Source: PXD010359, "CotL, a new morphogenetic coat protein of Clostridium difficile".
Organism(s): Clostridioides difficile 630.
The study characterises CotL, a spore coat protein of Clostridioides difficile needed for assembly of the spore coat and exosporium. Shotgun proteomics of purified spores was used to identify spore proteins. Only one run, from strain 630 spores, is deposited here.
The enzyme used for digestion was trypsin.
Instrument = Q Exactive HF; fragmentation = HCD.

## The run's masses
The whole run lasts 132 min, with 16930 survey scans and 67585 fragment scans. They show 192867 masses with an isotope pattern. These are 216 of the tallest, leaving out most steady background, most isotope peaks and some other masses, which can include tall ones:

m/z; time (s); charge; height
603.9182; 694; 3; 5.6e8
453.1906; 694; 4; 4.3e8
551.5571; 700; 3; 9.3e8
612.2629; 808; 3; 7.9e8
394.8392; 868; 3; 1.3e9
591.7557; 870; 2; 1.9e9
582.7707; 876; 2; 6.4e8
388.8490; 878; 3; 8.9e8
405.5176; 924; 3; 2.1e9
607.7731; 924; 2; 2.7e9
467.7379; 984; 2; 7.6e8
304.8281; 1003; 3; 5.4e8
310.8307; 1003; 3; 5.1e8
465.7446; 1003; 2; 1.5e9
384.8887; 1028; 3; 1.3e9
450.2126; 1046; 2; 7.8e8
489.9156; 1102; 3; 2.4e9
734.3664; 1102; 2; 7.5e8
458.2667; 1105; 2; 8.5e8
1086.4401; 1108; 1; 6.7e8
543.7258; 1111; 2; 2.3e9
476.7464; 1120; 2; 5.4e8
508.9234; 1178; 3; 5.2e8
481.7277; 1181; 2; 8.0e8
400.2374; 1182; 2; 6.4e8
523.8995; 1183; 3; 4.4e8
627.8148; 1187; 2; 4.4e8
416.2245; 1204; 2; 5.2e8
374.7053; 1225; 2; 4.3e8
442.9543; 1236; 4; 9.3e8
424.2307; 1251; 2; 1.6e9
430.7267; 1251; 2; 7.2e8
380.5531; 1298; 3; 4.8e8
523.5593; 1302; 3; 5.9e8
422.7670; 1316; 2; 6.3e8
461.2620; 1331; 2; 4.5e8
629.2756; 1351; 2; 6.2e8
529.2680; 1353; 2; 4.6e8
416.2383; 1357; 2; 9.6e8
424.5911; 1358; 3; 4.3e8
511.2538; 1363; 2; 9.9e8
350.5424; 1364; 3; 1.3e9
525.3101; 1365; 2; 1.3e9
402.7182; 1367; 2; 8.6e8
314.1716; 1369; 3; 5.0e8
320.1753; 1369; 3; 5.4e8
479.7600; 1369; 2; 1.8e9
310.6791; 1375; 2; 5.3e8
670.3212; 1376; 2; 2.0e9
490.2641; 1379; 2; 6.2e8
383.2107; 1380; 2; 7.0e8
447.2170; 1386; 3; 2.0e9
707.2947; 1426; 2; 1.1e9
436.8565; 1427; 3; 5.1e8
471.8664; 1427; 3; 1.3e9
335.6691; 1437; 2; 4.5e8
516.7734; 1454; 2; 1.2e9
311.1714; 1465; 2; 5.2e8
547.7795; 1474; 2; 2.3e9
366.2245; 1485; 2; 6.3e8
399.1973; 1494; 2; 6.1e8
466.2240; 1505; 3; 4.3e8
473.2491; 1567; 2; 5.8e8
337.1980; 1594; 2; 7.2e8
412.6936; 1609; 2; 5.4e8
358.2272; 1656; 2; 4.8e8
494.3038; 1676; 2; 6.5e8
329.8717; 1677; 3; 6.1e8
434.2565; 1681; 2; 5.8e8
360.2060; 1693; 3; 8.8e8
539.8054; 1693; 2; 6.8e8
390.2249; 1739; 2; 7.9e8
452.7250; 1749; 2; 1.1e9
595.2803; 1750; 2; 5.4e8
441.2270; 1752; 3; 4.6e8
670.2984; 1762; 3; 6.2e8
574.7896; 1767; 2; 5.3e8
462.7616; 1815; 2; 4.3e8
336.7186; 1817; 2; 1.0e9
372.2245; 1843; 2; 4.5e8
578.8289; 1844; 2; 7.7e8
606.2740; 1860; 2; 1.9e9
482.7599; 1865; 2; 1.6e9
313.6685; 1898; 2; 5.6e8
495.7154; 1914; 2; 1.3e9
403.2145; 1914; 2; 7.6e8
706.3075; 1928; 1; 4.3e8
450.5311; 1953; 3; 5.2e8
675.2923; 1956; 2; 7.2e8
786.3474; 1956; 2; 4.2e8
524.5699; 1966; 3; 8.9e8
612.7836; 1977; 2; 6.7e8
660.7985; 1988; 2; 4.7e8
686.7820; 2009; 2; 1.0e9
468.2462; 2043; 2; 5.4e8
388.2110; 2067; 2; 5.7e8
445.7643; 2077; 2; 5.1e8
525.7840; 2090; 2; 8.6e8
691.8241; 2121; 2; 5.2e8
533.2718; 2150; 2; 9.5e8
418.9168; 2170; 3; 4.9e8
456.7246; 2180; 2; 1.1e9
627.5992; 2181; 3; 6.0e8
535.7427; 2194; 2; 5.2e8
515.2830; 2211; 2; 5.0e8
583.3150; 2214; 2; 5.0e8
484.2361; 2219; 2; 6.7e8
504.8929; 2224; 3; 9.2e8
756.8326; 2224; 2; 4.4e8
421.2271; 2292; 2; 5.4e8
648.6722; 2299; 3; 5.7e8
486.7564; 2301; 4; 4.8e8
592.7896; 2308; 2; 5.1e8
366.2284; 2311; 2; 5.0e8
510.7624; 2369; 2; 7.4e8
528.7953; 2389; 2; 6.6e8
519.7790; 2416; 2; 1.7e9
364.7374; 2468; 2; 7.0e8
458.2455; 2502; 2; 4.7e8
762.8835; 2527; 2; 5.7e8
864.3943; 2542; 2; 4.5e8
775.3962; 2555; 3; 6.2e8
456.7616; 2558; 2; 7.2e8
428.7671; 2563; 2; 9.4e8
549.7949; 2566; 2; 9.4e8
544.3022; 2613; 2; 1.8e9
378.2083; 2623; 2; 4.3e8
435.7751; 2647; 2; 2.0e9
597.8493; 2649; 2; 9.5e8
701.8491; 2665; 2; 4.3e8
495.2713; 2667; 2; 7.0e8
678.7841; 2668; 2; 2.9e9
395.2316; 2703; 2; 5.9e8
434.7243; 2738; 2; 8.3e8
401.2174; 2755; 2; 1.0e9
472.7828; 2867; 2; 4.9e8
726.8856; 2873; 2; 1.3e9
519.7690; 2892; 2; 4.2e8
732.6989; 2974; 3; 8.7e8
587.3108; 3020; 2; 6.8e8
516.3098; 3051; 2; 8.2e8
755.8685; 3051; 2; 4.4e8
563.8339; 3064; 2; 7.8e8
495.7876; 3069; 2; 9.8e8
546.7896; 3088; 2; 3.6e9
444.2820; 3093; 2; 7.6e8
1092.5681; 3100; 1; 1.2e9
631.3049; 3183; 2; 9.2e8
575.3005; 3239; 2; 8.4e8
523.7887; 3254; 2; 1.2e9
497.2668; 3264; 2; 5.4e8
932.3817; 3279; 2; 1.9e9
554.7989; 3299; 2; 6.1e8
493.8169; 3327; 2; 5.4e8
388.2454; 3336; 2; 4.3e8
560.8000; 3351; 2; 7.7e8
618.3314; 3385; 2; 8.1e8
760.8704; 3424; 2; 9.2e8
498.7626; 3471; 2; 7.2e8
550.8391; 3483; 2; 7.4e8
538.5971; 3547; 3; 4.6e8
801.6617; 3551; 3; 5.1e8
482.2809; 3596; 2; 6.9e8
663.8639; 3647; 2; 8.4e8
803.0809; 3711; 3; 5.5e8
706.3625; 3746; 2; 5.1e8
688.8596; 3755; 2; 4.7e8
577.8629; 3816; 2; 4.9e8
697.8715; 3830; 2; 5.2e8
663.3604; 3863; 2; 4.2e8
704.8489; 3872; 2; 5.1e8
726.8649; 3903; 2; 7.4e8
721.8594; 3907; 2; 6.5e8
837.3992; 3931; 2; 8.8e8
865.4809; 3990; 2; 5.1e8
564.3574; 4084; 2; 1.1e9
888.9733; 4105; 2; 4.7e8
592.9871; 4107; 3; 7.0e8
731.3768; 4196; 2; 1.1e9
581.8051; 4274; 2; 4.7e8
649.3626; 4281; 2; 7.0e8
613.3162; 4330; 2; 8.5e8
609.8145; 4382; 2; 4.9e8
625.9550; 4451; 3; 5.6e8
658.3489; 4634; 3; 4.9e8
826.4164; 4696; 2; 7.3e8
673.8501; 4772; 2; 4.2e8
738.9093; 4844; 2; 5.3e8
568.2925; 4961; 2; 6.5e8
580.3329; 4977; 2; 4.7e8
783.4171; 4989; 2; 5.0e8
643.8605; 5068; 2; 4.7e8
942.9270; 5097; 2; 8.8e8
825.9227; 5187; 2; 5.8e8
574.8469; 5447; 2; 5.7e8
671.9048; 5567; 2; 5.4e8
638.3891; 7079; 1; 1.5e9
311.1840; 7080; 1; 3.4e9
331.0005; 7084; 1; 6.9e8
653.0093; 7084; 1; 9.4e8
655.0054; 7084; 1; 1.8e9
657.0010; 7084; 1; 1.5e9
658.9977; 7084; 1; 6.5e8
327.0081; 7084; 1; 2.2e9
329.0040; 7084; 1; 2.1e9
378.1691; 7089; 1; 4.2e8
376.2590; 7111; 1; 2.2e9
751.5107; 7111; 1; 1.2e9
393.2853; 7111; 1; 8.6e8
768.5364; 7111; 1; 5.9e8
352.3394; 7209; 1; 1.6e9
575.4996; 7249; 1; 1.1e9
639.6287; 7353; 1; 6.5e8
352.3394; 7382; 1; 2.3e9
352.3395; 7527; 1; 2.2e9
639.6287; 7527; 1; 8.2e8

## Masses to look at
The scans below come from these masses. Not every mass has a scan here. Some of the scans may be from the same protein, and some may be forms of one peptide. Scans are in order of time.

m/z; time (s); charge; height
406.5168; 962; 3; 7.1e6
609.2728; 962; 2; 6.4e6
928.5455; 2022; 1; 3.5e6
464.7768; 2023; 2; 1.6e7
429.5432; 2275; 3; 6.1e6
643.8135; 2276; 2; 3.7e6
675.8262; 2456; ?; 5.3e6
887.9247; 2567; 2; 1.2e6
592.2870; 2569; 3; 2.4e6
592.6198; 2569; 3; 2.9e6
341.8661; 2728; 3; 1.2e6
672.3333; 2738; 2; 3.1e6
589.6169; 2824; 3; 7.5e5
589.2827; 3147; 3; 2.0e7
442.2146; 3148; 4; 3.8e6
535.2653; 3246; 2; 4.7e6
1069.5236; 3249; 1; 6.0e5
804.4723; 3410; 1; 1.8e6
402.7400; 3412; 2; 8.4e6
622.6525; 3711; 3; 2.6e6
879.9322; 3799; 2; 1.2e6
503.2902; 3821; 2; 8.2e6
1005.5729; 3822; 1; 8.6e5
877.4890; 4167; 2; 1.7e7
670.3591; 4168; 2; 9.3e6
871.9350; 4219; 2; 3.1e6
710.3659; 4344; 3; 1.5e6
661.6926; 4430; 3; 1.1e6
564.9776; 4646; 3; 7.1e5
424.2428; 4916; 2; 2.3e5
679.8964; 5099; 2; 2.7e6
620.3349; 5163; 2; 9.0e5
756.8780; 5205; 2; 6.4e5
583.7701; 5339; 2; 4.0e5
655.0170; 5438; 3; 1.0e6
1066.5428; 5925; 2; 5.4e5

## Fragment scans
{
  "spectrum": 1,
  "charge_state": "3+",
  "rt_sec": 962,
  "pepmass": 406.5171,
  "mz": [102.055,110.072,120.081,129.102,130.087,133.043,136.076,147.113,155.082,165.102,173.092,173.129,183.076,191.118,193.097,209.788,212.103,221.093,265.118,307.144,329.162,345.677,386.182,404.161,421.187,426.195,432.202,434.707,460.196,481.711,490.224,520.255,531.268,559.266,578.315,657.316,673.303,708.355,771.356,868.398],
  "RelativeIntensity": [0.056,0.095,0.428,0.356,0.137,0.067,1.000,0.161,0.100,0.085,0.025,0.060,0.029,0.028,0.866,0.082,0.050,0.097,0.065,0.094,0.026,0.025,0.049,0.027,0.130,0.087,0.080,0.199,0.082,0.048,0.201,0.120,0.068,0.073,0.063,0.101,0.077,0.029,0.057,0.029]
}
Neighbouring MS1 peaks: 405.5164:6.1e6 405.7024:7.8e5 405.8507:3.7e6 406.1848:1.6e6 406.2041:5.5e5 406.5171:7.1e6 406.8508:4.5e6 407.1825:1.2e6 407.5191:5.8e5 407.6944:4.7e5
Potential peptides:
#1 GYEPNHVNC[+57.0215]K	confident, 99%
From: Histidinol-phosphate aminotransferase (hisC, Q18C70)
Annotation: {"102.06": "E immonium", "110.07": "H immonium", "129.10": "y1-H2O", "130.09": "y1-NH3", "133.04": "C(cam) immonium", "136.08": "Y immonium", "147.11": "y1", "193.10": "a2", "212.10": "internal PN", "221.09": "b2", "307.14": "y2", "329.16": "y5^2", "386.18": "y6^2", "404.16": "y3-NH3", "421.19": "y3", "426.20": "y7-NH3^2", "434.71": "y7^2", "490.22": "y8-H2O^2", "520.26": "y4", "657.32": "y5", "771.36": "y6"}

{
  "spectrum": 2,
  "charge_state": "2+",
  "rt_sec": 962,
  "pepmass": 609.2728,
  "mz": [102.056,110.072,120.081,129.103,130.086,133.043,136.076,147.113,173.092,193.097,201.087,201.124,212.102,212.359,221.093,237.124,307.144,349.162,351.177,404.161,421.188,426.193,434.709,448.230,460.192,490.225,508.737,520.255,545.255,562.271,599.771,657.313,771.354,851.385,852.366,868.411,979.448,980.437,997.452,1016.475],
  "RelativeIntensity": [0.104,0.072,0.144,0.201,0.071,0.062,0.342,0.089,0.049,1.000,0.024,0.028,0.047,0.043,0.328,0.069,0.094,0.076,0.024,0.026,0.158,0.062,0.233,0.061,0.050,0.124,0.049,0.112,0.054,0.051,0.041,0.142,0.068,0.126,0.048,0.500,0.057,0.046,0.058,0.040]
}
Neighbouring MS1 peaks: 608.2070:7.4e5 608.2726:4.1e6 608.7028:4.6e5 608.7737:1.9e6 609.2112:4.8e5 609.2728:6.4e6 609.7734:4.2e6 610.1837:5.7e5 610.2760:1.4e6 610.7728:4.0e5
The same neutral mass as scan 1, at another charge and at about the same time. Shared peaks include that scan's b2, y1, y2, y3, y4, y5, y6 and y7^2.
Potential peptides:
#1 GYEPNHVNC[+57.0215]K	confident, 99%
From: Histidinol-phosphate aminotransferase (hisC, Q18C70)
Annotation: {"102.06": "E immonium", "110.07": "H immonium", "129.10": "y1-H2O", "130.09": "y1-NH3", "133.04": "C(cam) immonium", "136.08": "Y immonium", "147.11": "y1", "193.10": "a2", "212.10": "internal PN", "221.09": "b2", "307.14": "y2", "349.16": "internal PNH", "351.18": "internal NHV", "404.16": "y3-NH3", "421.19": "y3", "426.19": "y7-NH3^2", "434.71": "y7^2", "448.23": "internal PNHV", "490.23": "y8-H2O^2", "520.26": "y4", "562.27": "internal PNHVN", "657.31": "y5", "771.35": "y6", "851.39": "y7-NH3", "868.41": "y7", "979.45": "y8-H2O", "997.45": "y8"}

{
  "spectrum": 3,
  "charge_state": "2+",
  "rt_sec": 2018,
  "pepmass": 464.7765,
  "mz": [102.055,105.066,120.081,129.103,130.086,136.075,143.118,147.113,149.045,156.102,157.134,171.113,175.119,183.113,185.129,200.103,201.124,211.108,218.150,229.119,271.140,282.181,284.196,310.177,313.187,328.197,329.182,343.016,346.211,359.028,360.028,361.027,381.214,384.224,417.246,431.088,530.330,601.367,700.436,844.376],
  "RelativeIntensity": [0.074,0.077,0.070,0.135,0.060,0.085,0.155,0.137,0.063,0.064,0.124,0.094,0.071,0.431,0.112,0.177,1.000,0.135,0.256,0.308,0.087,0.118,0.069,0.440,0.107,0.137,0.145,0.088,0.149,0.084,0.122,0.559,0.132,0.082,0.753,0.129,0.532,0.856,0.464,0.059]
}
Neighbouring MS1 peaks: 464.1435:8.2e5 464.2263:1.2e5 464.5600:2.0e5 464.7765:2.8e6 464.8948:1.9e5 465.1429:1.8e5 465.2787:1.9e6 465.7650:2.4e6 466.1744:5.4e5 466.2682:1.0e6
Potential peptides:
#1 EVVAIAQAK	confident, 99%
From: 2-dehydropantoate 2-reductase (CD630_01880, Q18CT0)
Annotation: {"102.06": "a1", "129.10": "y1-H2O", "130.09": "y1-NH3", "143.12": "internal VA-CO", "147.11": "y1", "157.13": "internal AI-CO", "171.11": "internal VA", "185.13": "internal AI", "200.10": "internal AQ", "201.12": "a2", "211.11": "b2-H2O", "218.15": "y2", "229.12": "b2", "271.14": "internal AQA", "284.20": "internal VAI", "310.18": "b3-H2O", "313.19": "internal IAQ", "328.20": "y3-H2O", "329.18": "y3-NH3", "346.21": "y3", "381.21": "b4-H2O", "384.22": "internal AIAQ", "417.25": "y4", "530.33": "y5", "601.37": "y6", "700.44": "y7"}

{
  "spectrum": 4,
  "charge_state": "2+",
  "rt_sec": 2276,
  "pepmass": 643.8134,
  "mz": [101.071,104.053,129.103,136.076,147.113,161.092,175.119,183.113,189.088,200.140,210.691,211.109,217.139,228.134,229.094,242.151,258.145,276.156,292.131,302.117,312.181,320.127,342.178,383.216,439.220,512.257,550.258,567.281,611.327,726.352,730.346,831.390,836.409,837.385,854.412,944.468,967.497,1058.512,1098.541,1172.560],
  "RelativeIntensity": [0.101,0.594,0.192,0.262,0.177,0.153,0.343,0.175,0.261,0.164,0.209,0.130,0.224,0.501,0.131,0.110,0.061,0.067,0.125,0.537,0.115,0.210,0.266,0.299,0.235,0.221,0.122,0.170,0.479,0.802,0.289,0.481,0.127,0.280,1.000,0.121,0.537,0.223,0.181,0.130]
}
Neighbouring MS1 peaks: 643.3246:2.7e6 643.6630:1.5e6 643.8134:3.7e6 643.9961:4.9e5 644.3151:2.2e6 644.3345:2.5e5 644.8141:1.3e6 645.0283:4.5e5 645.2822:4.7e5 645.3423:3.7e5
Potential peptides:
#1 TSMLQDVEAHR	confident, 99%
From: 2-dehydropantoate 2-reductase (CD630_01880, Q18CT0)
Annotation: {"101.07": "Q immonium", "104.05": "M immonium", "161.09": "a2", "175.12": "y1", "189.09": "b2", "242.15": "internal LQ", "292.13": "a3", "302.12": "b3-H2O", "312.18": "y2", "320.13": "b3", "383.22": "y3", "512.26": "y4", "611.33": "y5", "726.35": "y6", "836.41": "y7-H2O", "837.39": "y7-NH3", "854.41": "y7", "967.50": "y8", "1098.54": "y9"}

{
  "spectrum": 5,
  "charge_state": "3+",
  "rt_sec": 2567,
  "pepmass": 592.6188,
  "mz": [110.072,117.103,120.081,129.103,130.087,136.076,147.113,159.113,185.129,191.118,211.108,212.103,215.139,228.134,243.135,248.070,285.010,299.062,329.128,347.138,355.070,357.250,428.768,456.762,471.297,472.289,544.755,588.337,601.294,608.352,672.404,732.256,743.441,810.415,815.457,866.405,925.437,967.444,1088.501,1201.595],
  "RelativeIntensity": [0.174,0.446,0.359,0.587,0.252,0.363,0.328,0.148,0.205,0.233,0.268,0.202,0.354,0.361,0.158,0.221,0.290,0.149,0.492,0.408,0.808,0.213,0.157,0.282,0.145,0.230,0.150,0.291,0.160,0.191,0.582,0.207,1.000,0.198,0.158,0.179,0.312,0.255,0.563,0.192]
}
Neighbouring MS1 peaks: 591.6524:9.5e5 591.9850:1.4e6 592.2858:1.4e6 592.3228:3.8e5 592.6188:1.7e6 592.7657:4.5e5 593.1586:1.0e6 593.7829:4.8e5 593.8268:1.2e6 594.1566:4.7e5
Potential peptides:
#1 VQC[+57.0215]SVIYDSDHNPIK as its M+1 isotope	confident, 99%
From: Diguanylate kinase signaling protein (CD630_14190, Q18BU0)
Annotation: {"110.07": "H immonium", "129.10": "y1-H2O", "130.09": "y1-NH3", "136.08": "Y immonium", "147.11": "y1", "211.11": "b2-NH3", "228.13": "b2", "329.13": "internal C[+57.0215]SV-H2O", "347.14": "internal C[+57.0215]SV", "357.25": "y3", "471.30": "y4", "544.76": "y9^2", "601.29": "y10^2", "608.35": "y5", "810.42": "y7", "925.44": "y8", "1088.50": "y9", "1201.60": "y10"}

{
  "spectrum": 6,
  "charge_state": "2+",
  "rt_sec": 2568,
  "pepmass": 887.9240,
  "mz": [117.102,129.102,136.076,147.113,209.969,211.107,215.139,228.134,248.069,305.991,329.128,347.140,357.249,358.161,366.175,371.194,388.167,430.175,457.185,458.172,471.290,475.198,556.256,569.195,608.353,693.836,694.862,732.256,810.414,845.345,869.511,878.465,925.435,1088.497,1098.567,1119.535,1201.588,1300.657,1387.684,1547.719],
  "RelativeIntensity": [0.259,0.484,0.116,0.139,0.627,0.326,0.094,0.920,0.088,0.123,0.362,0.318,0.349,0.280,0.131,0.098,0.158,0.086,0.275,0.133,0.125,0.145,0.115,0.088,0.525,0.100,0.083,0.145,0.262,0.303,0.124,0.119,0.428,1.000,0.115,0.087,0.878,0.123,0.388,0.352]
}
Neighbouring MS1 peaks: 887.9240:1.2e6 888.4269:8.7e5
Potential peptides:
#1 VQC[+57.0215]SVIYDSDHNPIK	confident, 99%
From: Diguanylate kinase signaling protein (CD630_14190, Q18BU0)
Annotation: {"129.10": "y1-H2O", "136.08": "Y immonium", "147.11": "y1", "211.11": "b2-NH3", "228.13": "b2", "248.07": "internal C[+57.0215]S", "329.13": "internal C[+57.0215]SV-H2O", "347.14": "internal C[+57.0215]SV", "357.25": "y3", "388.17": "b3", "457.19": "b4-H2O", "458.17": "b4-NH3", "471.29": "y4", "475.20": "b4", "556.26": "b5-H2O", "608.35": "y5", "810.41": "y7", "925.44": "y8", "1088.50": "y9", "1201.59": "y10", "1300.66": "y11", "1387.68": "y12", "1547.72": "y13"}

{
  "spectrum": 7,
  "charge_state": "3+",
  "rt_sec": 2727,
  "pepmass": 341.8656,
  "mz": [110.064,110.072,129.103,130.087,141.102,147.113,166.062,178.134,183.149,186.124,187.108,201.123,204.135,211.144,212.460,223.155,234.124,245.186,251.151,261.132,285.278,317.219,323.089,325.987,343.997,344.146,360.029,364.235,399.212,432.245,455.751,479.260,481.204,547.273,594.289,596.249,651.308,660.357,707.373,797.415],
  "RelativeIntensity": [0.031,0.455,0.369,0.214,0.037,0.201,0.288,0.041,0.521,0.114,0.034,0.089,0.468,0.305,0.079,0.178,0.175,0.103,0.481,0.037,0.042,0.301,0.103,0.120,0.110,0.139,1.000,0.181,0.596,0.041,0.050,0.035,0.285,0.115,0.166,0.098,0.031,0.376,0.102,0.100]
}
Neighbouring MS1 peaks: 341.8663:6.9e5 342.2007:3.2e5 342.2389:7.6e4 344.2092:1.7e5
Potential peptides:
#1 IIHLDDIGK	confident, 99%
From: Diguanylate kinase signaling protein (CD630_14190, Q18BU0)
Annotation: {"110.07": "H immonium", "129.10": "y1-H2O", "130.09": "y1-NH3", "147.11": "y1", "186.12": "y2-H2O", "187.11": "y2-NH3", "204.14": "y2", "317.22": "y3", "344.15": "internal LDD", "364.24": "b3", "399.21": "y7^2", "432.25": "y4", "455.75": "y8^2", "479.26": "internal IHLD", "481.20": "internal HLDD", "547.27": "y5", "660.36": "y6", "707.37": "b6", "797.42": "y7"}

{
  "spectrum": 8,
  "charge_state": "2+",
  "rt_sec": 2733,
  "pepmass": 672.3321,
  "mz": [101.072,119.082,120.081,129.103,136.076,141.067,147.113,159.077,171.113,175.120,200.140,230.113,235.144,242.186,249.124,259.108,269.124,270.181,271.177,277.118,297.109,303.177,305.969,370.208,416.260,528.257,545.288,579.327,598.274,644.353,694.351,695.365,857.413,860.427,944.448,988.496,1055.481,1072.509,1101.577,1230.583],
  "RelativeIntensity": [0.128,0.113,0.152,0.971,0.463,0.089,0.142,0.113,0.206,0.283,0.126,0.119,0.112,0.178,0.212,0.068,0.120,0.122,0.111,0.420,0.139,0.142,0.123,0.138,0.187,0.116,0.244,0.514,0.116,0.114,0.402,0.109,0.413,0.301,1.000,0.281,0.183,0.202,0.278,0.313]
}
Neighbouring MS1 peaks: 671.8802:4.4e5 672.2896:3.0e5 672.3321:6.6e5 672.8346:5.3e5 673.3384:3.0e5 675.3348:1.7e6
Potential peptides:
#1 IGTQSYDYLQR	confident, 99%
From: Diguanylate kinase signaling protein (CD630_14190, Q18BU0)
Annotation: {"101.07": "Q immonium", "136.08": "Y immonium", "141.07": "internal GT-H2O", "159.08": "internal GT", "171.11": "b2", "175.12": "y1", "230.11": "internal TQ", "303.18": "y2", "416.26": "y3", "579.33": "y4", "694.35": "y5", "857.41": "y6", "944.45": "y7", "1055.48": "y8-NH3", "1072.51": "y8", "1230.58": "y10"}

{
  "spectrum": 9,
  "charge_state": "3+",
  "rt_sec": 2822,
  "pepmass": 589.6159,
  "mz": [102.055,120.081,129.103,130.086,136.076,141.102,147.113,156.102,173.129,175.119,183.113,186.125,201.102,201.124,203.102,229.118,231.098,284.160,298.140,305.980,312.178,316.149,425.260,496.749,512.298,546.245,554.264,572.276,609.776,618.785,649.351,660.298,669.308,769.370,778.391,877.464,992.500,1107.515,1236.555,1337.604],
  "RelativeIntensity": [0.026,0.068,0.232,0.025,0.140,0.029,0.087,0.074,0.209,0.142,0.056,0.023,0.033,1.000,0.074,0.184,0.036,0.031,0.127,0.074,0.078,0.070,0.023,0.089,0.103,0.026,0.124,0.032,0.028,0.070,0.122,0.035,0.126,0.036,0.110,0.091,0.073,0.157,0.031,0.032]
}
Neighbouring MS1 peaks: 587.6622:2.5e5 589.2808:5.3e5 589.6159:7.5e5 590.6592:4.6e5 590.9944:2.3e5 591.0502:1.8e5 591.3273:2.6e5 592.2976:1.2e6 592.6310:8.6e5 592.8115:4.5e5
Potential peptides:
#1 DISLTEDDVEHSLHR as its M+1 isotope	confident, 99%
From: 2-dehydropantoate 2-reductase (CD630_01880, Q18CT0)
Annotation: {"102.06": "E immonium", "175.12": "y1", "201.12": "a2", "203.10": "internal TE-CO", "229.12": "b2", "231.10": "internal TE", "298.14": "b3-H2O", "312.18": "y2", "316.15": "b3", "425.26": "y3", "496.75": "y8^2", "512.30": "y4", "554.26": "y9^2", "609.78": "y10-H2O^2", "618.79": "y10^2", "649.35": "y5", "660.30": "y11-H2O^2", "669.31": "y11^2", "769.37": "y13^2", "778.39": "y6", "877.46": "y7", "992.50": "y8", "1107.52": "y9", "1236.56": "y10", "1337.60": "y11"}

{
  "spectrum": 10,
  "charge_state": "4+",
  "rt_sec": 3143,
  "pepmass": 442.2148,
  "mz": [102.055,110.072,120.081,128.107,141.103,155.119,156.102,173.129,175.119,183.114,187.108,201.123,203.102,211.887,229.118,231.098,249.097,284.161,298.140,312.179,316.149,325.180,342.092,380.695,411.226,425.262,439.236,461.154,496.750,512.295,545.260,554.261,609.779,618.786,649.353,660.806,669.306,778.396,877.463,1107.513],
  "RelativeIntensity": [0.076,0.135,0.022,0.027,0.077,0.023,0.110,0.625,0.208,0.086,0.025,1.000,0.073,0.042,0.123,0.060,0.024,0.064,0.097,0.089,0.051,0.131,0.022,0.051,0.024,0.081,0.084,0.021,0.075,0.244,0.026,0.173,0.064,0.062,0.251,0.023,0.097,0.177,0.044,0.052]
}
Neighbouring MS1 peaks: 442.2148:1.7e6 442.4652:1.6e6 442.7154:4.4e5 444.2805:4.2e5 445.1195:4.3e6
Potential peptides:
#1 DISLTEDDVEHSLHR	confident, 99%
From: 2-dehydropantoate 2-reductase (CD630_01880, Q18CT0)
Annotation: {"102.06": "E immonium", "110.07": "H immonium", "175.12": "y1", "201.12": "a2", "203.10": "internal TE-CO", "229.12": "b2", "231.10": "internal TE", "298.14": "b3-H2O", "312.18": "y2", "316.15": "b3", "325.18": "y5^2", "380.70": "y6-H2O^2", "411.23": "b4-H2O", "425.26": "y3", "439.24": "y7^2", "461.15": "internal TEDD", "496.75": "y8^2", "512.30": "y4", "545.26": "y9-H2O^2", "554.26": "y9^2", "609.78": "y10-H2O^2", "618.79": "y10^2", "649.35": "y5", "669.31": "y11^2", "778.40": "y6", "877.46": "y7", "1107.51": "y9"}

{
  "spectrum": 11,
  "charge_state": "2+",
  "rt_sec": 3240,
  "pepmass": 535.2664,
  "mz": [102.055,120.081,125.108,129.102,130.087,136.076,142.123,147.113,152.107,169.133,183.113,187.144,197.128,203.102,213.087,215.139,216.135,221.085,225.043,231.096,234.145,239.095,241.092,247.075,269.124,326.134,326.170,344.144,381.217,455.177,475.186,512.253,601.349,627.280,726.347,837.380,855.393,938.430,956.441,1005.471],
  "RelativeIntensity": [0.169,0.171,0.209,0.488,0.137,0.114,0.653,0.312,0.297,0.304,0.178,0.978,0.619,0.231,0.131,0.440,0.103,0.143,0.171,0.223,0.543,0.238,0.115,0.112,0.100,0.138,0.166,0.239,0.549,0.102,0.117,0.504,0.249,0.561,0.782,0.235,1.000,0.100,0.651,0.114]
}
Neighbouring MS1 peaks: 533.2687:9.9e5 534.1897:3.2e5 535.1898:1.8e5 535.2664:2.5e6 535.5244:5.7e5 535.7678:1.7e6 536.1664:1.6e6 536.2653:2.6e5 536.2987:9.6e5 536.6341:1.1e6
Potential peptides:
#1 LTEVDMFSK	confident, 99%
From: 2-dehydropantoate 2-reductase (CD630_01880, Q18CT0)
Annotation: {"102.06": "E immonium", "120.08": "F immonium", "129.10": "y1-H2O", "130.09": "y1-NH3", "147.11": "y1", "187.14": "a2", "197.13": "b2-H2O", "203.10": "internal TE-CO", "213.09": "internal TE-H2O", "215.14": "b2", "216.14": "y2-H2O", "231.10": "internal TE", "234.15": "y2", "247.08": "internal DM", "326.13": "internal EVD-H2O", "326.17": "b3-H2O", "344.14": "internal EVD", "381.22": "y3", "475.19": "internal EVDM", "512.25": "y4", "627.28": "y5", "726.35": "y6", "837.38": "y7-H2O", "855.39": "y7", "938.43": "y8-H2O", "956.44": "y8"}

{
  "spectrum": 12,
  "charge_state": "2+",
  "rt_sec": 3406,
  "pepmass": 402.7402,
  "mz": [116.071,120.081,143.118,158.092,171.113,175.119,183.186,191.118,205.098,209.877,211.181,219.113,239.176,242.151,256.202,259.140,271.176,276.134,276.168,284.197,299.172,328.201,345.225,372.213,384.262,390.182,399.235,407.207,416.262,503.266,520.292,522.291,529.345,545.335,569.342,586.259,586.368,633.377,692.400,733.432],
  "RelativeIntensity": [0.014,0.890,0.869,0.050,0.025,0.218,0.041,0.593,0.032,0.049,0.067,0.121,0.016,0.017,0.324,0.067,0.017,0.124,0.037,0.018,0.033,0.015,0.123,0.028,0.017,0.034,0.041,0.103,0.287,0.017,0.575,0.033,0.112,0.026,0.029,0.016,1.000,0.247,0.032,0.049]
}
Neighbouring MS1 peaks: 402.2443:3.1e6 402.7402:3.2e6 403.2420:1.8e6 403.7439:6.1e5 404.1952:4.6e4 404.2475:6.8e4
Potential peptides:
#1 AFGLAGIR	confident, 99%
From: Histidinol-phosphate aminotransferase (hisC, Q18C70)
Annotation: {"120.08": "F immonium", "143.12": "internal GL-CO", "158.09": "y1-NH3", "171.11": "internal GL", "175.12": "y1", "191.12": "a2", "205.10": "internal FG", "219.11": "b2", "242.15": "internal GLA", "271.18": "y2-NH3", "276.13": "b3", "299.17": "internal GLAG", "328.20": "y3-NH3", "345.23": "y3", "399.24": "y4-NH3", "416.26": "y4", "529.35": "y5", "569.34": "y6-NH3", "586.37": "y6", "733.43": "y7"}

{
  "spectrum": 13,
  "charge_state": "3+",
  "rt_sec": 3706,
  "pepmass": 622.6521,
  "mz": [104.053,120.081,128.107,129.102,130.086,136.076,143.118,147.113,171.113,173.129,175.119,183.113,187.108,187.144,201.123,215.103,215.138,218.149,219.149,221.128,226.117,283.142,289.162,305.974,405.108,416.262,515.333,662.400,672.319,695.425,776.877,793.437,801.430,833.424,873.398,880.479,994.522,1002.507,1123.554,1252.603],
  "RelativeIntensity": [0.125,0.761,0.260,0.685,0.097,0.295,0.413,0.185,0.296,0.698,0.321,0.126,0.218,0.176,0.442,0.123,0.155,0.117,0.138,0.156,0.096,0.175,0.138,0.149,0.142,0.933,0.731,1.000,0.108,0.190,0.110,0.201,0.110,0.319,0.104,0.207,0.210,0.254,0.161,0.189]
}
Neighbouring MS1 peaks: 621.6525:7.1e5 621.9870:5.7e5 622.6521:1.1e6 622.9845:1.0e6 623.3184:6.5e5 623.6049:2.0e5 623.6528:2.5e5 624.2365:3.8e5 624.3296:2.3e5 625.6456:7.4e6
Potential peptides:
#1 VTIGDKEENSMFVGAIR	confident, 99%
From: Histidinol-phosphate aminotransferase (hisC, Q18C70)
Annotation: {"104.05": "M immonium", "120.08": "F immonium", "143.12": "internal IG-CO", "171.11": "internal IG", "173.13": "a2", "175.12": "y1", "183.11": "b2-H2O", "187.14": "internal TI-CO", "201.12": "b2", "215.14": "internal TI", "416.26": "y4", "515.33": "y5", "662.40": "y6", "776.88": "y14^2", "793.44": "y7", "833.42": "y15^2", "880.48": "y8", "994.52": "y9", "1123.55": "y10", "1252.60": "y11"}

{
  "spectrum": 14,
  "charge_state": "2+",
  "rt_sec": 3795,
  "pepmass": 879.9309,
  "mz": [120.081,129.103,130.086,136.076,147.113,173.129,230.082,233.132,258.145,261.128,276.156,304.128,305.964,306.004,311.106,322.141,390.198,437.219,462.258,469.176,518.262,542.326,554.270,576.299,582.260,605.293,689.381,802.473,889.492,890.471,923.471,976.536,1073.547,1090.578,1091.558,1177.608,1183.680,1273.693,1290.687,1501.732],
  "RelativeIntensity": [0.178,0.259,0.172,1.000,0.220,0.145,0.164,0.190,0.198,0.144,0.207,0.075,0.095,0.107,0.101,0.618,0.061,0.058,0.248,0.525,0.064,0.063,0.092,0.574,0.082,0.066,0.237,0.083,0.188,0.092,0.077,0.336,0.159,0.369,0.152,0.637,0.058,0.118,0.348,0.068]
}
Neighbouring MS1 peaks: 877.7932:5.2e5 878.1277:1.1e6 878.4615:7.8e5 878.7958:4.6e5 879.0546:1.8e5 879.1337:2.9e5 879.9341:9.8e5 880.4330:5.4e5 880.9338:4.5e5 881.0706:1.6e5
Potential peptides:
#1 TGYM[+15.9949]LSNSSLINSVEK	confident, 99%
From: Histidinol-phosphate aminotransferase (hisC, Q18C70)
Annotation: {"129.10": "y1-H2O", "130.09": "y1-NH3", "136.08": "Y immonium", "147.11": "y1", "233.13": "internal M[+15.9949]L-CO", "258.15": "y2-H2O", "261.13": "internal M[+15.9949]L", "276.16": "y2", "304.13": "b3-H2O", "311.11": "internal YM[+15.9949]", "322.14": "b3", "462.26": "y4", "469.18": "b4", "518.26": "b5-CH4SO", "554.27": "a5", "576.30": "y5", "582.26": "b5", "605.29": "b6-CH4SO", "689.38": "y6", "802.47": "y7", "889.49": "y8", "976.54": "y9", "1073.55": "y10-NH3", "1090.58": "y10", "1177.61": "y11", "1290.69": "y12"}

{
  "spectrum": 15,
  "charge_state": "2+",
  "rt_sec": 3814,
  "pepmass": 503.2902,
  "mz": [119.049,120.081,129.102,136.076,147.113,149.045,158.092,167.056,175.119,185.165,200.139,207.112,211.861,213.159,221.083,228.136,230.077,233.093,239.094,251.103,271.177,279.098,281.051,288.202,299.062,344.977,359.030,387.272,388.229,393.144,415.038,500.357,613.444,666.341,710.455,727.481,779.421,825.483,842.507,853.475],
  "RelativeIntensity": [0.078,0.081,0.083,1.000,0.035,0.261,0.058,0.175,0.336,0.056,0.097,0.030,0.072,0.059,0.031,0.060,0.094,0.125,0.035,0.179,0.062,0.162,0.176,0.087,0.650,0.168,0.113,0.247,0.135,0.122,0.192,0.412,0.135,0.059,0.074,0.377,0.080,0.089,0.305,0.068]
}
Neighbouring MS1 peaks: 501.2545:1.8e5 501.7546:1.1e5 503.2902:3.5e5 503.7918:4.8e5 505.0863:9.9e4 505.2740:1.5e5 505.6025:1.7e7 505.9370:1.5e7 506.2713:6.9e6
Potential peptides:
#1 YDNLIVLR	confident, 99%
From: Histidinol-phosphate aminotransferase (hisC, Q18C70)
Annotation: {"136.08": "Y immonium", "158.09": "y1-NH3", "175.12": "y1", "185.17": "internal IV-CO", "200.14": "internal NL-CO", "213.16": "internal IV", "228.14": "internal NL", "230.08": "internal DN", "251.10": "a2", "271.18": "y2-NH3", "279.10": "b2", "288.20": "y2", "387.27": "y3", "393.14": "b3", "500.36": "y4", "613.44": "y5", "710.46": "y6-NH3", "727.48": "y6", "825.48": "y7-NH3", "842.51": "y7"}

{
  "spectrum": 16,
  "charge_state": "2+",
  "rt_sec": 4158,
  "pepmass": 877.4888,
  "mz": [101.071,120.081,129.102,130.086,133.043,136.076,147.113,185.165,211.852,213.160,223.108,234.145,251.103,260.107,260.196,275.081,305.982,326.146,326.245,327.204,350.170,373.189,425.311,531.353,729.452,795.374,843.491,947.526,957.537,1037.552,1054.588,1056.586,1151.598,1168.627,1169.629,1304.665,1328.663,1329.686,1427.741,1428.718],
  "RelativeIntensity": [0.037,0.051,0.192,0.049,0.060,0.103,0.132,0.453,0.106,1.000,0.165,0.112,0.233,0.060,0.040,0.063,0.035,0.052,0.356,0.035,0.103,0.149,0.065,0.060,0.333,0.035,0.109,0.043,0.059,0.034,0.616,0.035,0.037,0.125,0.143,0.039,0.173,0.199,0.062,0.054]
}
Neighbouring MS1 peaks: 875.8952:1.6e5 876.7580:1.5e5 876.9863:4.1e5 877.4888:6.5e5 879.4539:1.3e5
Potential peptides:
#1 IVIVC[+57.0215]NPNNPTGTILK as its M+1 isotope	confident, 99%
From: Histidinol-phosphate aminotransferase (hisC, Q18C70)
Annotation: {"129.10": "y1-H2O", "130.09": "y1-NH3", "133.04": "C(cam) immonium", "147.11": "y1", "185.17": "a2", "213.16": "b2", "260.11": "internal VC[+57.0215]", "260.20": "y2", "275.08": "internal C[+57.0215]N", "326.15": "internal NPN", "326.25": "b3", "373.19": "internal IVC[+57.0215]", "425.31": "b4", "531.35": "y5", "729.45": "y7", "843.49": "y8", "957.54": "y9", "1037.55": "y10-NH3", "1054.59": "y10", "1151.60": "y11-NH3", "1168.63": "y11", "1169.63": "y11 M+1", "1328.66": "y12", "1427.74": "y13"}

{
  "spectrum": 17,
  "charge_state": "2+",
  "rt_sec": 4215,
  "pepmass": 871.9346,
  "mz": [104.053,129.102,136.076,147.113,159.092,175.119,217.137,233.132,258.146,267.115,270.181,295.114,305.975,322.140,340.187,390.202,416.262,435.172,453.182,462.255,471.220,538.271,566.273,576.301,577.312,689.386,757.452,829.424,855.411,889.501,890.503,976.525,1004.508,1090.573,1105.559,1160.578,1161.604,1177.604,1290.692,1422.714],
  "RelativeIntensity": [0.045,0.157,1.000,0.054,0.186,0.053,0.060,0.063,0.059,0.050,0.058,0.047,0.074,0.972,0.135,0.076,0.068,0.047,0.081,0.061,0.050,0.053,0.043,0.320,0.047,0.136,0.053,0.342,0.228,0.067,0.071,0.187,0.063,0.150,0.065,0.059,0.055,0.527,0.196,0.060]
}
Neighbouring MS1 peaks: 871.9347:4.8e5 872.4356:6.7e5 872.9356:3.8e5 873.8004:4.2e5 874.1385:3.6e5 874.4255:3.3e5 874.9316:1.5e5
Against scan 14, the neutral mass is about 15.99 Da lighter. The peaks in common include that scan's y4, y5, y6, y8, y9, y10, y11 and y12. Moved by the same mass: that scan's b4 to 453.18, b5 to 566.27.
Potential peptides:
#1 TGYMLSNSSLINSVEK	confident, 99%
From: Histidinol-phosphate aminotransferase (hisC, Q18C70)
Annotation: {"104.05": "M immonium", "129.10": "y1-H2O", "136.08": "Y immonium", "147.11": "y1", "258.15": "y2-H2O", "267.12": "internal YM-CO", "295.11": "internal YM", "322.14": "b3", "435.17": "b4-H2O", "453.18": "b4", "462.26": "y4", "538.27": "a5", "566.27": "b5", "576.30": "y5", "689.39": "y6", "889.50": "y8", "890.50": "y8 M+1", "976.53": "y9", "1090.57": "y10", "1160.58": "y11-NH3", "1177.60": "y11", "1290.69": "y12"}

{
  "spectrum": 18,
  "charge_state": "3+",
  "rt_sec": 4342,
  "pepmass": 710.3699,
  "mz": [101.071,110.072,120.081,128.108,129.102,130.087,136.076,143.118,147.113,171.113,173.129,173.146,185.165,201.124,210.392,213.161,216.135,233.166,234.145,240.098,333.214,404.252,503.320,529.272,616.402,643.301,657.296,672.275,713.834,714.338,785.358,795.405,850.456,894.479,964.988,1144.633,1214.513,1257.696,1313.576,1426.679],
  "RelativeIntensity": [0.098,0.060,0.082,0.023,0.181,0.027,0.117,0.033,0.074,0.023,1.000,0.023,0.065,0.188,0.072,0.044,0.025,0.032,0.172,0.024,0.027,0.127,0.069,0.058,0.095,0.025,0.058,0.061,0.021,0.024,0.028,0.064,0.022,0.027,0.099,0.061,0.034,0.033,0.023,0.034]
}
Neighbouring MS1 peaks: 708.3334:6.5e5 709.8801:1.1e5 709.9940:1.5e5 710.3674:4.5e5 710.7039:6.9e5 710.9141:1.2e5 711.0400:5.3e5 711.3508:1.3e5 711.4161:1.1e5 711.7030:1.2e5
Potential peptides:
#1 TVNDTFGHLEGNEVLVAVSK	confident, 99%
From: Diguanylate kinase signaling protein (CD630_14190, Q18BU0)
Annotation: {"110.07": "H immonium", "120.08": "F immonium", "129.10": "y1-H2O", "130.09": "y1-NH3", "143.12": "internal VA-CO", "147.11": "y1", "171.11": "internal VA", "173.13": "a2", "185.17": "internal VL-CO", "201.12": "b2", "213.16": "internal VL", "216.14": "y2-H2O", "234.15": "y2", "333.21": "y3", "404.25": "y4", "503.32": "y5", "616.40": "y6", "643.30": "b12^2", "850.46": "y16^2", "964.99": "y18^2", "1144.63": "y11", "1257.70": "y12"}

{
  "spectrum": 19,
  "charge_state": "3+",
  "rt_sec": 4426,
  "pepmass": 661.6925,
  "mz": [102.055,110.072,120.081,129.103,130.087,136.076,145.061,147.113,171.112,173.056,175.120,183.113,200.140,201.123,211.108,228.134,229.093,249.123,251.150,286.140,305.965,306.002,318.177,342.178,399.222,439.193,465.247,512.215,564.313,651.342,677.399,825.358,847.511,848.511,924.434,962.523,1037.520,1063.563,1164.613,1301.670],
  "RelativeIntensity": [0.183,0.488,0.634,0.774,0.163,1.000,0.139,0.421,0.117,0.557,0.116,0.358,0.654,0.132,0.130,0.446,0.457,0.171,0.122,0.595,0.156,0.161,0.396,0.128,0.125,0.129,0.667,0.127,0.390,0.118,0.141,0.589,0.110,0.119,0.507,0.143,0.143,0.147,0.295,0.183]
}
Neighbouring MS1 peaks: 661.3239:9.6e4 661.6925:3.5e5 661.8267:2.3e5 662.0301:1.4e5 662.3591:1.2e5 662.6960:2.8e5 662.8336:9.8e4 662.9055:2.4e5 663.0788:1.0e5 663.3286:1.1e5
Potential peptides:
#1 INNNIIHTTN[+0.9840]GIIVFGNK	confident, 98%
From: 2-dehydropantoate 2-reductase (CD630_01880, Q18CT0)
Annotation: {"110.07": "H immonium", "120.08": "F immonium", "129.10": "y1-H2O", "130.09": "y1-NH3", "145.06": "internal N[+0.9840]G-CO", "147.11": "y1", "171.11": "internal GI", "173.06": "internal N[+0.9840]G", "200.14": "a2", "211.11": "b2-NH3", "228.13": "b2", "229.09": "internal NN", "251.15": "internal IH", "286.14": "internal N[+0.9840]GI", "318.18": "y3", "342.18": "b3", "399.22": "internal N[+0.9840]GII", "439.19": "b4-NH3", "465.25": "y4", "564.31": "y5", "651.34": "y12^2", "677.40": "y6", "847.51": "y8", "848.51": "y8 M+1", "962.52": "y9", "1063.56": "y10", "1164.61": "y11", "1301.67": "y12"}

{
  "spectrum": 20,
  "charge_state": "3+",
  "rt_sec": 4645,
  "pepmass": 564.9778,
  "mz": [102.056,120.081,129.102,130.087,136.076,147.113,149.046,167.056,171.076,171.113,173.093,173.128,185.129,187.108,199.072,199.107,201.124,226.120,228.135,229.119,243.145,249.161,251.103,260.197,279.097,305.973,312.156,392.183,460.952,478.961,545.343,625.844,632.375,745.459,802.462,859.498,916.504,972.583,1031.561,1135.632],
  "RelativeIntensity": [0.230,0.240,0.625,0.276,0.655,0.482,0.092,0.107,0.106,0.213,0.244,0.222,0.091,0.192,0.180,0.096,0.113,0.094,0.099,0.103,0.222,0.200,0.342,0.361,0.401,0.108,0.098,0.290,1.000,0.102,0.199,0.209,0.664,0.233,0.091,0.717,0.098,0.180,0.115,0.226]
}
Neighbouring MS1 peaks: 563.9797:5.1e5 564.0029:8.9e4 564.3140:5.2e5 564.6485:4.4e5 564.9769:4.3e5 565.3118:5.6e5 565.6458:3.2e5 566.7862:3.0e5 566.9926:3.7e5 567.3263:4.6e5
Potential peptides:
#1 ESIIDYINISGVNKK	confident, 99%
From: Histidinol-phosphate aminotransferase (hisC, Q18C70)
Annotation: {"102.06": "a1", "129.10": "y1-H2O", "130.09": "y1-NH3", "136.08": "Y immonium", "147.11": "y1", "173.13": "internal SI-CO", "199.07": "b2-H2O", "201.12": "internal SI", "228.14": "internal IN", "229.12": "internal ID", "243.15": "internal NK", "251.10": "internal DY-CO", "279.10": "internal DY", "312.16": "b3-H2O", "392.18": "internal IDY", "545.34": "y5", "625.84": "y11^2", "632.38": "y6", "745.46": "y7", "859.50": "y8", "972.58": "y9", "1135.63": "y10"}

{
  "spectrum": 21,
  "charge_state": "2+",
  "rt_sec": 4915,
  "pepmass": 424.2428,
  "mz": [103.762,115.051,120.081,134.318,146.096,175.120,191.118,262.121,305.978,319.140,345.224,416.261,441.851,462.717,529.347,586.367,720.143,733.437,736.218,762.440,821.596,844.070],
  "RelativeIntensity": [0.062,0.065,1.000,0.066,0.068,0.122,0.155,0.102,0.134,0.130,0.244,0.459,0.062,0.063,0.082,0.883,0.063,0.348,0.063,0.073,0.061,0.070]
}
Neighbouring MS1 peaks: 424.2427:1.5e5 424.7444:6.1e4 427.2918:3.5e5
Relative to scan 12, the neutral mass is about 43.01 Da heavier. Shared peaks include scan 12's y1, y3, y4, y5, y6 and y7. Shifted by that mass: scan 12's b2 to 262.12, b3 to 319.14.
Potential peptides:
#1 [+43.0058]-AFGLAGIR	probable, 90%
From: Histidinol-phosphate aminotransferase (hisC, Q18C70)
Annotation: {"115.05": "b1", "120.08": "F immonium", "175.12": "y1", "262.12": "b2", "319.14": "b3", "345.22": "y3", "416.26": "y4", "529.35": "y5", "586.37": "y6", "733.44": "y7"}

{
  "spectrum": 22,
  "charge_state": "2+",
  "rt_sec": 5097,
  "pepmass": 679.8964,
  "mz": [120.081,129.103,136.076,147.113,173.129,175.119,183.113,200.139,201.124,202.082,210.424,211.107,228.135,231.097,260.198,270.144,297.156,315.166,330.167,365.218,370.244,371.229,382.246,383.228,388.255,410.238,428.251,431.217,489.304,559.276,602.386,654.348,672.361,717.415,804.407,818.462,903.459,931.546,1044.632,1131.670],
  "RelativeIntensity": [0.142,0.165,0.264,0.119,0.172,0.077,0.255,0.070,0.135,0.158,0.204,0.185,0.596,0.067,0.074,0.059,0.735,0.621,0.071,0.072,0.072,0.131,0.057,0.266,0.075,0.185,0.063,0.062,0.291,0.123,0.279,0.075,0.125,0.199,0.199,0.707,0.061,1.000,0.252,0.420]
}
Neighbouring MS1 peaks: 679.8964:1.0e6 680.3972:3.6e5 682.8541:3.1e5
Potential peptides:
#1 INSIITDITQLK	confident, 99%
From: Diguanylate kinase signaling protein (CD630_14190, Q18BU0)
Annotation: {"129.10": "y1-H2O", "147.11": "y1", "173.13": "internal SI-CO", "183.11": "internal SI-H2O", "200.14": "a2", "201.12": "internal SI", "202.08": "internal NS", "211.11": "b2-NH3", "228.14": "b2", "260.20": "y2", "297.16": "b3-H2O", "315.17": "b3", "330.17": "internal ITD", "370.24": "y3-H2O", "371.23": "y3-NH3", "388.26": "y3", "410.24": "b4-H2O", "428.25": "b4", "431.22": "internal TDIT", "489.30": "y4", "602.39": "y5", "717.42": "y6", "818.46": "y7", "931.55": "y8", "1044.63": "y9", "1131.67": "y10"}

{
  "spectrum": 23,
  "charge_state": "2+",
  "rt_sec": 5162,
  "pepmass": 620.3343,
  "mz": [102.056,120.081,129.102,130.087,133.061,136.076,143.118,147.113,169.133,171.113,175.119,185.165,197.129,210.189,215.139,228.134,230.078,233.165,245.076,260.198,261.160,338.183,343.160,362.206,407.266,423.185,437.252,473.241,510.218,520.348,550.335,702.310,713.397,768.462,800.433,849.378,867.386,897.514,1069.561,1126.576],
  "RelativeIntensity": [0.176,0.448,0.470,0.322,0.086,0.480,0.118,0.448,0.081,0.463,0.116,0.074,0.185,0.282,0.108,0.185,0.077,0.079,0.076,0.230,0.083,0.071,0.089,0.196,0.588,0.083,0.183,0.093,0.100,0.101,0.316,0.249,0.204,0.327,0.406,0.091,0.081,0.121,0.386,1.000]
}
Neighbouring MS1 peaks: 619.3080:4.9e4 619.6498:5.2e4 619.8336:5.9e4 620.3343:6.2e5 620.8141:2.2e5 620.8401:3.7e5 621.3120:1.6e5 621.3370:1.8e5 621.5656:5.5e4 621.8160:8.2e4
Potential peptides:
#1 IGGDEFTIFIK	confident, 99%
From: Diguanylate kinase signaling protein (CD630_14190, Q18BU0)
Annotation: {"102.06": "E immonium", "120.08": "F immonium", "129.10": "y1-H2O", "130.09": "y1-NH3", "143.12": "a2", "147.11": "y1", "171.11": "b2", "197.13": "internal TI-H2O", "215.14": "internal TI", "228.13": "b3", "230.08": "internal GGD", "233.17": "internal IF-CO", "245.08": "internal DE", "260.20": "y2", "261.16": "internal IF", "343.16": "b4", "362.21": "internal FTI", "407.27": "y3", "520.35": "y4", "702.31": "b7-H2O", "768.46": "y6", "897.51": "y7", "1069.56": "y9", "1126.58": "y10"}

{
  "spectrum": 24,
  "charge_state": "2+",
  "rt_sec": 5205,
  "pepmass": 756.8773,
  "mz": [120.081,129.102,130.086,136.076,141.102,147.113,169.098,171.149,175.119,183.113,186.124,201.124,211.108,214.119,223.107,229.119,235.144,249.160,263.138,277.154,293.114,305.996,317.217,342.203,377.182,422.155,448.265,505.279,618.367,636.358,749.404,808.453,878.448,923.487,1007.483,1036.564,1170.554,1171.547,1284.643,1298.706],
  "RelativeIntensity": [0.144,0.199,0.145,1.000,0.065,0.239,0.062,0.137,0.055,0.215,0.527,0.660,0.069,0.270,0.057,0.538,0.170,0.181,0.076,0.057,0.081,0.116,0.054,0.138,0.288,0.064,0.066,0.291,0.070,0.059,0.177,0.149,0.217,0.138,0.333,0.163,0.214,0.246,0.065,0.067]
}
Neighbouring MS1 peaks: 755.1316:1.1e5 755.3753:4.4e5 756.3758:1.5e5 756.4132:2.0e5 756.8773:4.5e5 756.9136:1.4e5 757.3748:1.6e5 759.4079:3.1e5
Potential peptides:
#1 EVLYEEMIGMGIK as its M+1 isotope	confident, 99%
From: Histidinol-phosphate aminotransferase (hisC, Q18C70)
Annotation: {"129.10": "y1-H2O", "130.09": "y1-NH3", "136.08": "Y immonium", "147.11": "y1", "201.12": "a2", "211.11": "b2-H2O", "229.12": "b2", "249.16": "internal LY-CO", "277.15": "internal LY", "293.11": "internal YE", "317.22": "y3", "342.20": "b3", "422.16": "internal YEE", "448.27": "y4", "505.28": "y5", "618.37": "y6", "749.40": "y7", "878.45": "y8", "1007.48": "b8", "1170.55": "y10", "1171.55": "y10 M+1"}

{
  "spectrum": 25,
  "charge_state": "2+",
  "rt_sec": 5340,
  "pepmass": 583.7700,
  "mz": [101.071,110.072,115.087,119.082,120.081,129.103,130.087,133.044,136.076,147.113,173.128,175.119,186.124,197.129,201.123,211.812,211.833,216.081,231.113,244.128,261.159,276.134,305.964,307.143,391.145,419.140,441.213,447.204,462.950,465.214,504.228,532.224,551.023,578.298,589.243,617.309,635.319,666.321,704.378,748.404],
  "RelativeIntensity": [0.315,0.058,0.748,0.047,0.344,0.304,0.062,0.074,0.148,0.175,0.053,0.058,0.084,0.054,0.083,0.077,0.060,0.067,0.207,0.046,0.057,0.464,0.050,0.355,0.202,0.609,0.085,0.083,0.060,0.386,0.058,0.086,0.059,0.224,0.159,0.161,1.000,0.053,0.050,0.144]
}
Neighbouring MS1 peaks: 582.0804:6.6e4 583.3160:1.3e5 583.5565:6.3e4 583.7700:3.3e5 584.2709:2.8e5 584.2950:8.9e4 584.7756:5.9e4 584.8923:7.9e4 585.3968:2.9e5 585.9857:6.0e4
Potential peptides: no confident match

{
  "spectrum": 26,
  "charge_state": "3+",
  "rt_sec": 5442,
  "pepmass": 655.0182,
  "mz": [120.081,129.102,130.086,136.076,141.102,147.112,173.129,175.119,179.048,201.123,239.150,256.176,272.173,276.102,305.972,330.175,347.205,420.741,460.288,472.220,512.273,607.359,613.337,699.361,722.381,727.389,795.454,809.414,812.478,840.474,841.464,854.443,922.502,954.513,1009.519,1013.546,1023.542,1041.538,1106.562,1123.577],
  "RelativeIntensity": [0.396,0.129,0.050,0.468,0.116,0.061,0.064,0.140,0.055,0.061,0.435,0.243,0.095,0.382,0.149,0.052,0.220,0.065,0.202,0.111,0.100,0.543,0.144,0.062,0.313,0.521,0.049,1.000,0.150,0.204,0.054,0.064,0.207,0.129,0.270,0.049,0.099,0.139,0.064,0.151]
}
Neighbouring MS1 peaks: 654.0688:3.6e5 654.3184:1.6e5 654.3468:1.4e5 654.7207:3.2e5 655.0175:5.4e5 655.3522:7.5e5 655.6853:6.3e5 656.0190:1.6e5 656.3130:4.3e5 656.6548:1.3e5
Potential peptides:
#1 VRPPYNLNSLSDFIATR	confident, 99%
From: Histidinol-phosphate aminotransferase (hisC, Q18C70)
Annotation: {"120.08": "F immonium", "136.08": "Y immonium", "173.13": "internal SL-CO", "175.12": "y1", "201.12": "internal SL", "239.15": "b2-NH3", "256.18": "b2", "330.18": "y3-NH3", "347.21": "y3", "420.74": "b7^2", "460.29": "y4", "472.22": "internal PPYN", "512.27": "b9-H2O^2", "607.36": "y5", "613.34": "b5", "722.38": "y6", "727.39": "b6", "809.41": "y7", "812.48": "a7", "840.47": "b7", "854.44": "y15^2", "922.50": "y8", "954.51": "b8", "1009.52": "y9", "1023.54": "b9-H2O", "1041.54": "b9", "1106.56": "y10-NH3", "1123.58": "y10"}

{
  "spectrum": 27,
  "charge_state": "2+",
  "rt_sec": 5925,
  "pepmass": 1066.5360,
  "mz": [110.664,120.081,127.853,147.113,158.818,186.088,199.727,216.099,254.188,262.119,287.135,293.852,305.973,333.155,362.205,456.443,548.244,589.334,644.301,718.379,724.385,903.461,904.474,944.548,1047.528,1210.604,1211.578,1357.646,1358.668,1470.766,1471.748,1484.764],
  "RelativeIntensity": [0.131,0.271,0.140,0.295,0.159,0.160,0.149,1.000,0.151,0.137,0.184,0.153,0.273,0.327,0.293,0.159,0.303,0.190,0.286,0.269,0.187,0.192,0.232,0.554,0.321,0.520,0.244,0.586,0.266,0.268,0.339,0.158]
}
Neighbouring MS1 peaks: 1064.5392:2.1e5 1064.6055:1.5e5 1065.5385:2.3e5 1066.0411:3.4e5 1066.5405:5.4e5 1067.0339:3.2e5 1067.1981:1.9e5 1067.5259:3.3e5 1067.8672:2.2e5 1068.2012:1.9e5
Potential peptides:
#1 SQANFILFYSEIENLSQK as its M+1 isotope	probable, 95%
From: Histidinol-phosphate aminotransferase (hisC, Q18C70)
Annotation: {"120.08": "F immonium", "147.11": "y1", "186.09": "internal AN", "216.10": "b2", "262.12": "internal NF", "287.14": "b3", "333.16": "internal ANF", "362.21": "y3", "548.24": "b5", "589.33": "y5", "644.30": "b6-NH3", "718.38": "y6", "903.46": "b8-H2O", "904.47": "b8-NH3", "1047.53": "y9", "1210.60": "y10", "1357.65": "y11", "1470.77": "y12"}

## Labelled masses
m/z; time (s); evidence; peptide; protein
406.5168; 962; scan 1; GYEPNHVNC[+57.0215]K; hisC
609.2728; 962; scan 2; GYEPNHVNC[+57.0215]K; hisC
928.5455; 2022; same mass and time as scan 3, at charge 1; EVVAIAQAK; 2-dehydropantoate 2-reductase (Q18CT0)
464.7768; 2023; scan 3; EVVAIAQAK; 2-dehydropantoate 2-reductase (Q18CT0)
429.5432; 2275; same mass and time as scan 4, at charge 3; TSMLQDVEAHR; 2-dehydropantoate 2-reductase (Q18CT0)
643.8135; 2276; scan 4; TSMLQDVEAHR; 2-dehydropantoate 2-reductase (Q18CT0)
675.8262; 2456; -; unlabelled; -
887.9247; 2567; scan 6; VQC[+57.0215]SVIYDSDHNPIK; Diguanylate kinase signaling protein (Q18BU0)
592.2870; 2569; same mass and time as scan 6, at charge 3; VQC[+57.0215]SVIYDSDHNPIK; Diguanylate kinase signaling protein (Q18BU0)
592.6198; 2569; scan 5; VQC[+57.0215]SVIYDSDHNPIK as its M+1 isotope; Diguanylate kinase signaling protein (Q18BU0)
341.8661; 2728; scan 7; IIHLDDIGK; Diguanylate kinase signaling protein (Q18BU0)
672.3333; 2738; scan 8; IGTQSYDYLQR; Diguanylate kinase signaling protein (Q18BU0)
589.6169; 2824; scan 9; DISLTEDDVEHSLHR as its M+1 isotope; 2-dehydropantoate 2-reductase (Q18CT0)
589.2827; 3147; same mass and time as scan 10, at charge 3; DISLTEDDVEHSLHR; 2-dehydropantoate 2-reductase (Q18CT0)
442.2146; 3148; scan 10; DISLTEDDVEHSLHR; 2-dehydropantoate 2-reductase (Q18CT0)
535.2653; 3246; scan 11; LTEVDMFSK; 2-dehydropantoate 2-reductase (Q18CT0)
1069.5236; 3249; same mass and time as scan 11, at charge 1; LTEVDMFSK; 2-dehydropantoate 2-reductase (Q18CT0)
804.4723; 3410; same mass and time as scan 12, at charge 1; AFGLAGIR; hisC
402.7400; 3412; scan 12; AFGLAGIR; hisC
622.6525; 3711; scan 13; VTIGDKEENSMFVGAIR; hisC
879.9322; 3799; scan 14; TGYM[+15.9949]LSNSSLINSVEK; hisC
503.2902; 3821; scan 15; YDNLIVLR; hisC
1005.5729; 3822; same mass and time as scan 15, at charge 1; YDNLIVLR; hisC
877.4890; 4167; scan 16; IVIVC[+57.0215]NPNNPTGTILK as its M+1 isotope; hisC
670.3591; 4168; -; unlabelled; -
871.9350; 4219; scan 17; TGYMLSNSSLINSVEK; hisC
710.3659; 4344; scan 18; TVNDTFGHLEGNEVLVAVSK; Diguanylate kinase signaling protein (Q18BU0)
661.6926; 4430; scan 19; INNNIIHTTN[+0.9840]GIIVFGNK; 2-dehydropantoate 2-reductase (Q18CT0)
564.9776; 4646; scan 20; ESIIDYINISGVNKK; hisC
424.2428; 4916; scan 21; [+43.0058]-AFGLAGIR; hisC
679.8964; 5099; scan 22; INSIITDITQLK; Diguanylate kinase signaling protein (Q18BU0)
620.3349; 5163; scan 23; IGGDEFTIFIK; Diguanylate kinase signaling protein (Q18BU0)
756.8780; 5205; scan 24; EVLYEEMIGMGIK as its M+1 isotope; hisC
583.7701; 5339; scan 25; unlabelled; -
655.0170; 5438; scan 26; VRPPYNLNSLSDFIATR; hisC
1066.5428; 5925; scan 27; SQANFILFYSEIENLSQK as its M+1 isotope; hisC

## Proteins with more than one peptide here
- Scans 1, 2, 12, 13, 14, 15, 16, 17, 20, 21, 24, 26 and 27: 10 peptides of Histidinol-phosphate aminotransferase (hisC, Q18C70). These scans cover residues 12-21, 61-75, 149-164, 200-207, 212-252, 272-284, 288-305 and 326-342 of its 349 residues.
- Scans 3, 4, 9, 10, 11 and 19: 5 peptides of 2-dehydropantoate 2-reductase (CD630_01880, Q18CT0). These scans cover residues 137-154, 226-249 and 259-278 of its 308 residues.
- Scans 5, 6, 7, 8, 18, 22 and 23: 6 peptides of Diguanylate kinase signaling protein (CD630_14190, Q18BU0). These scans cover residues 143-153, 268-279, 344-352, 383-397, 462-481 and 496-506 of its 577 residues.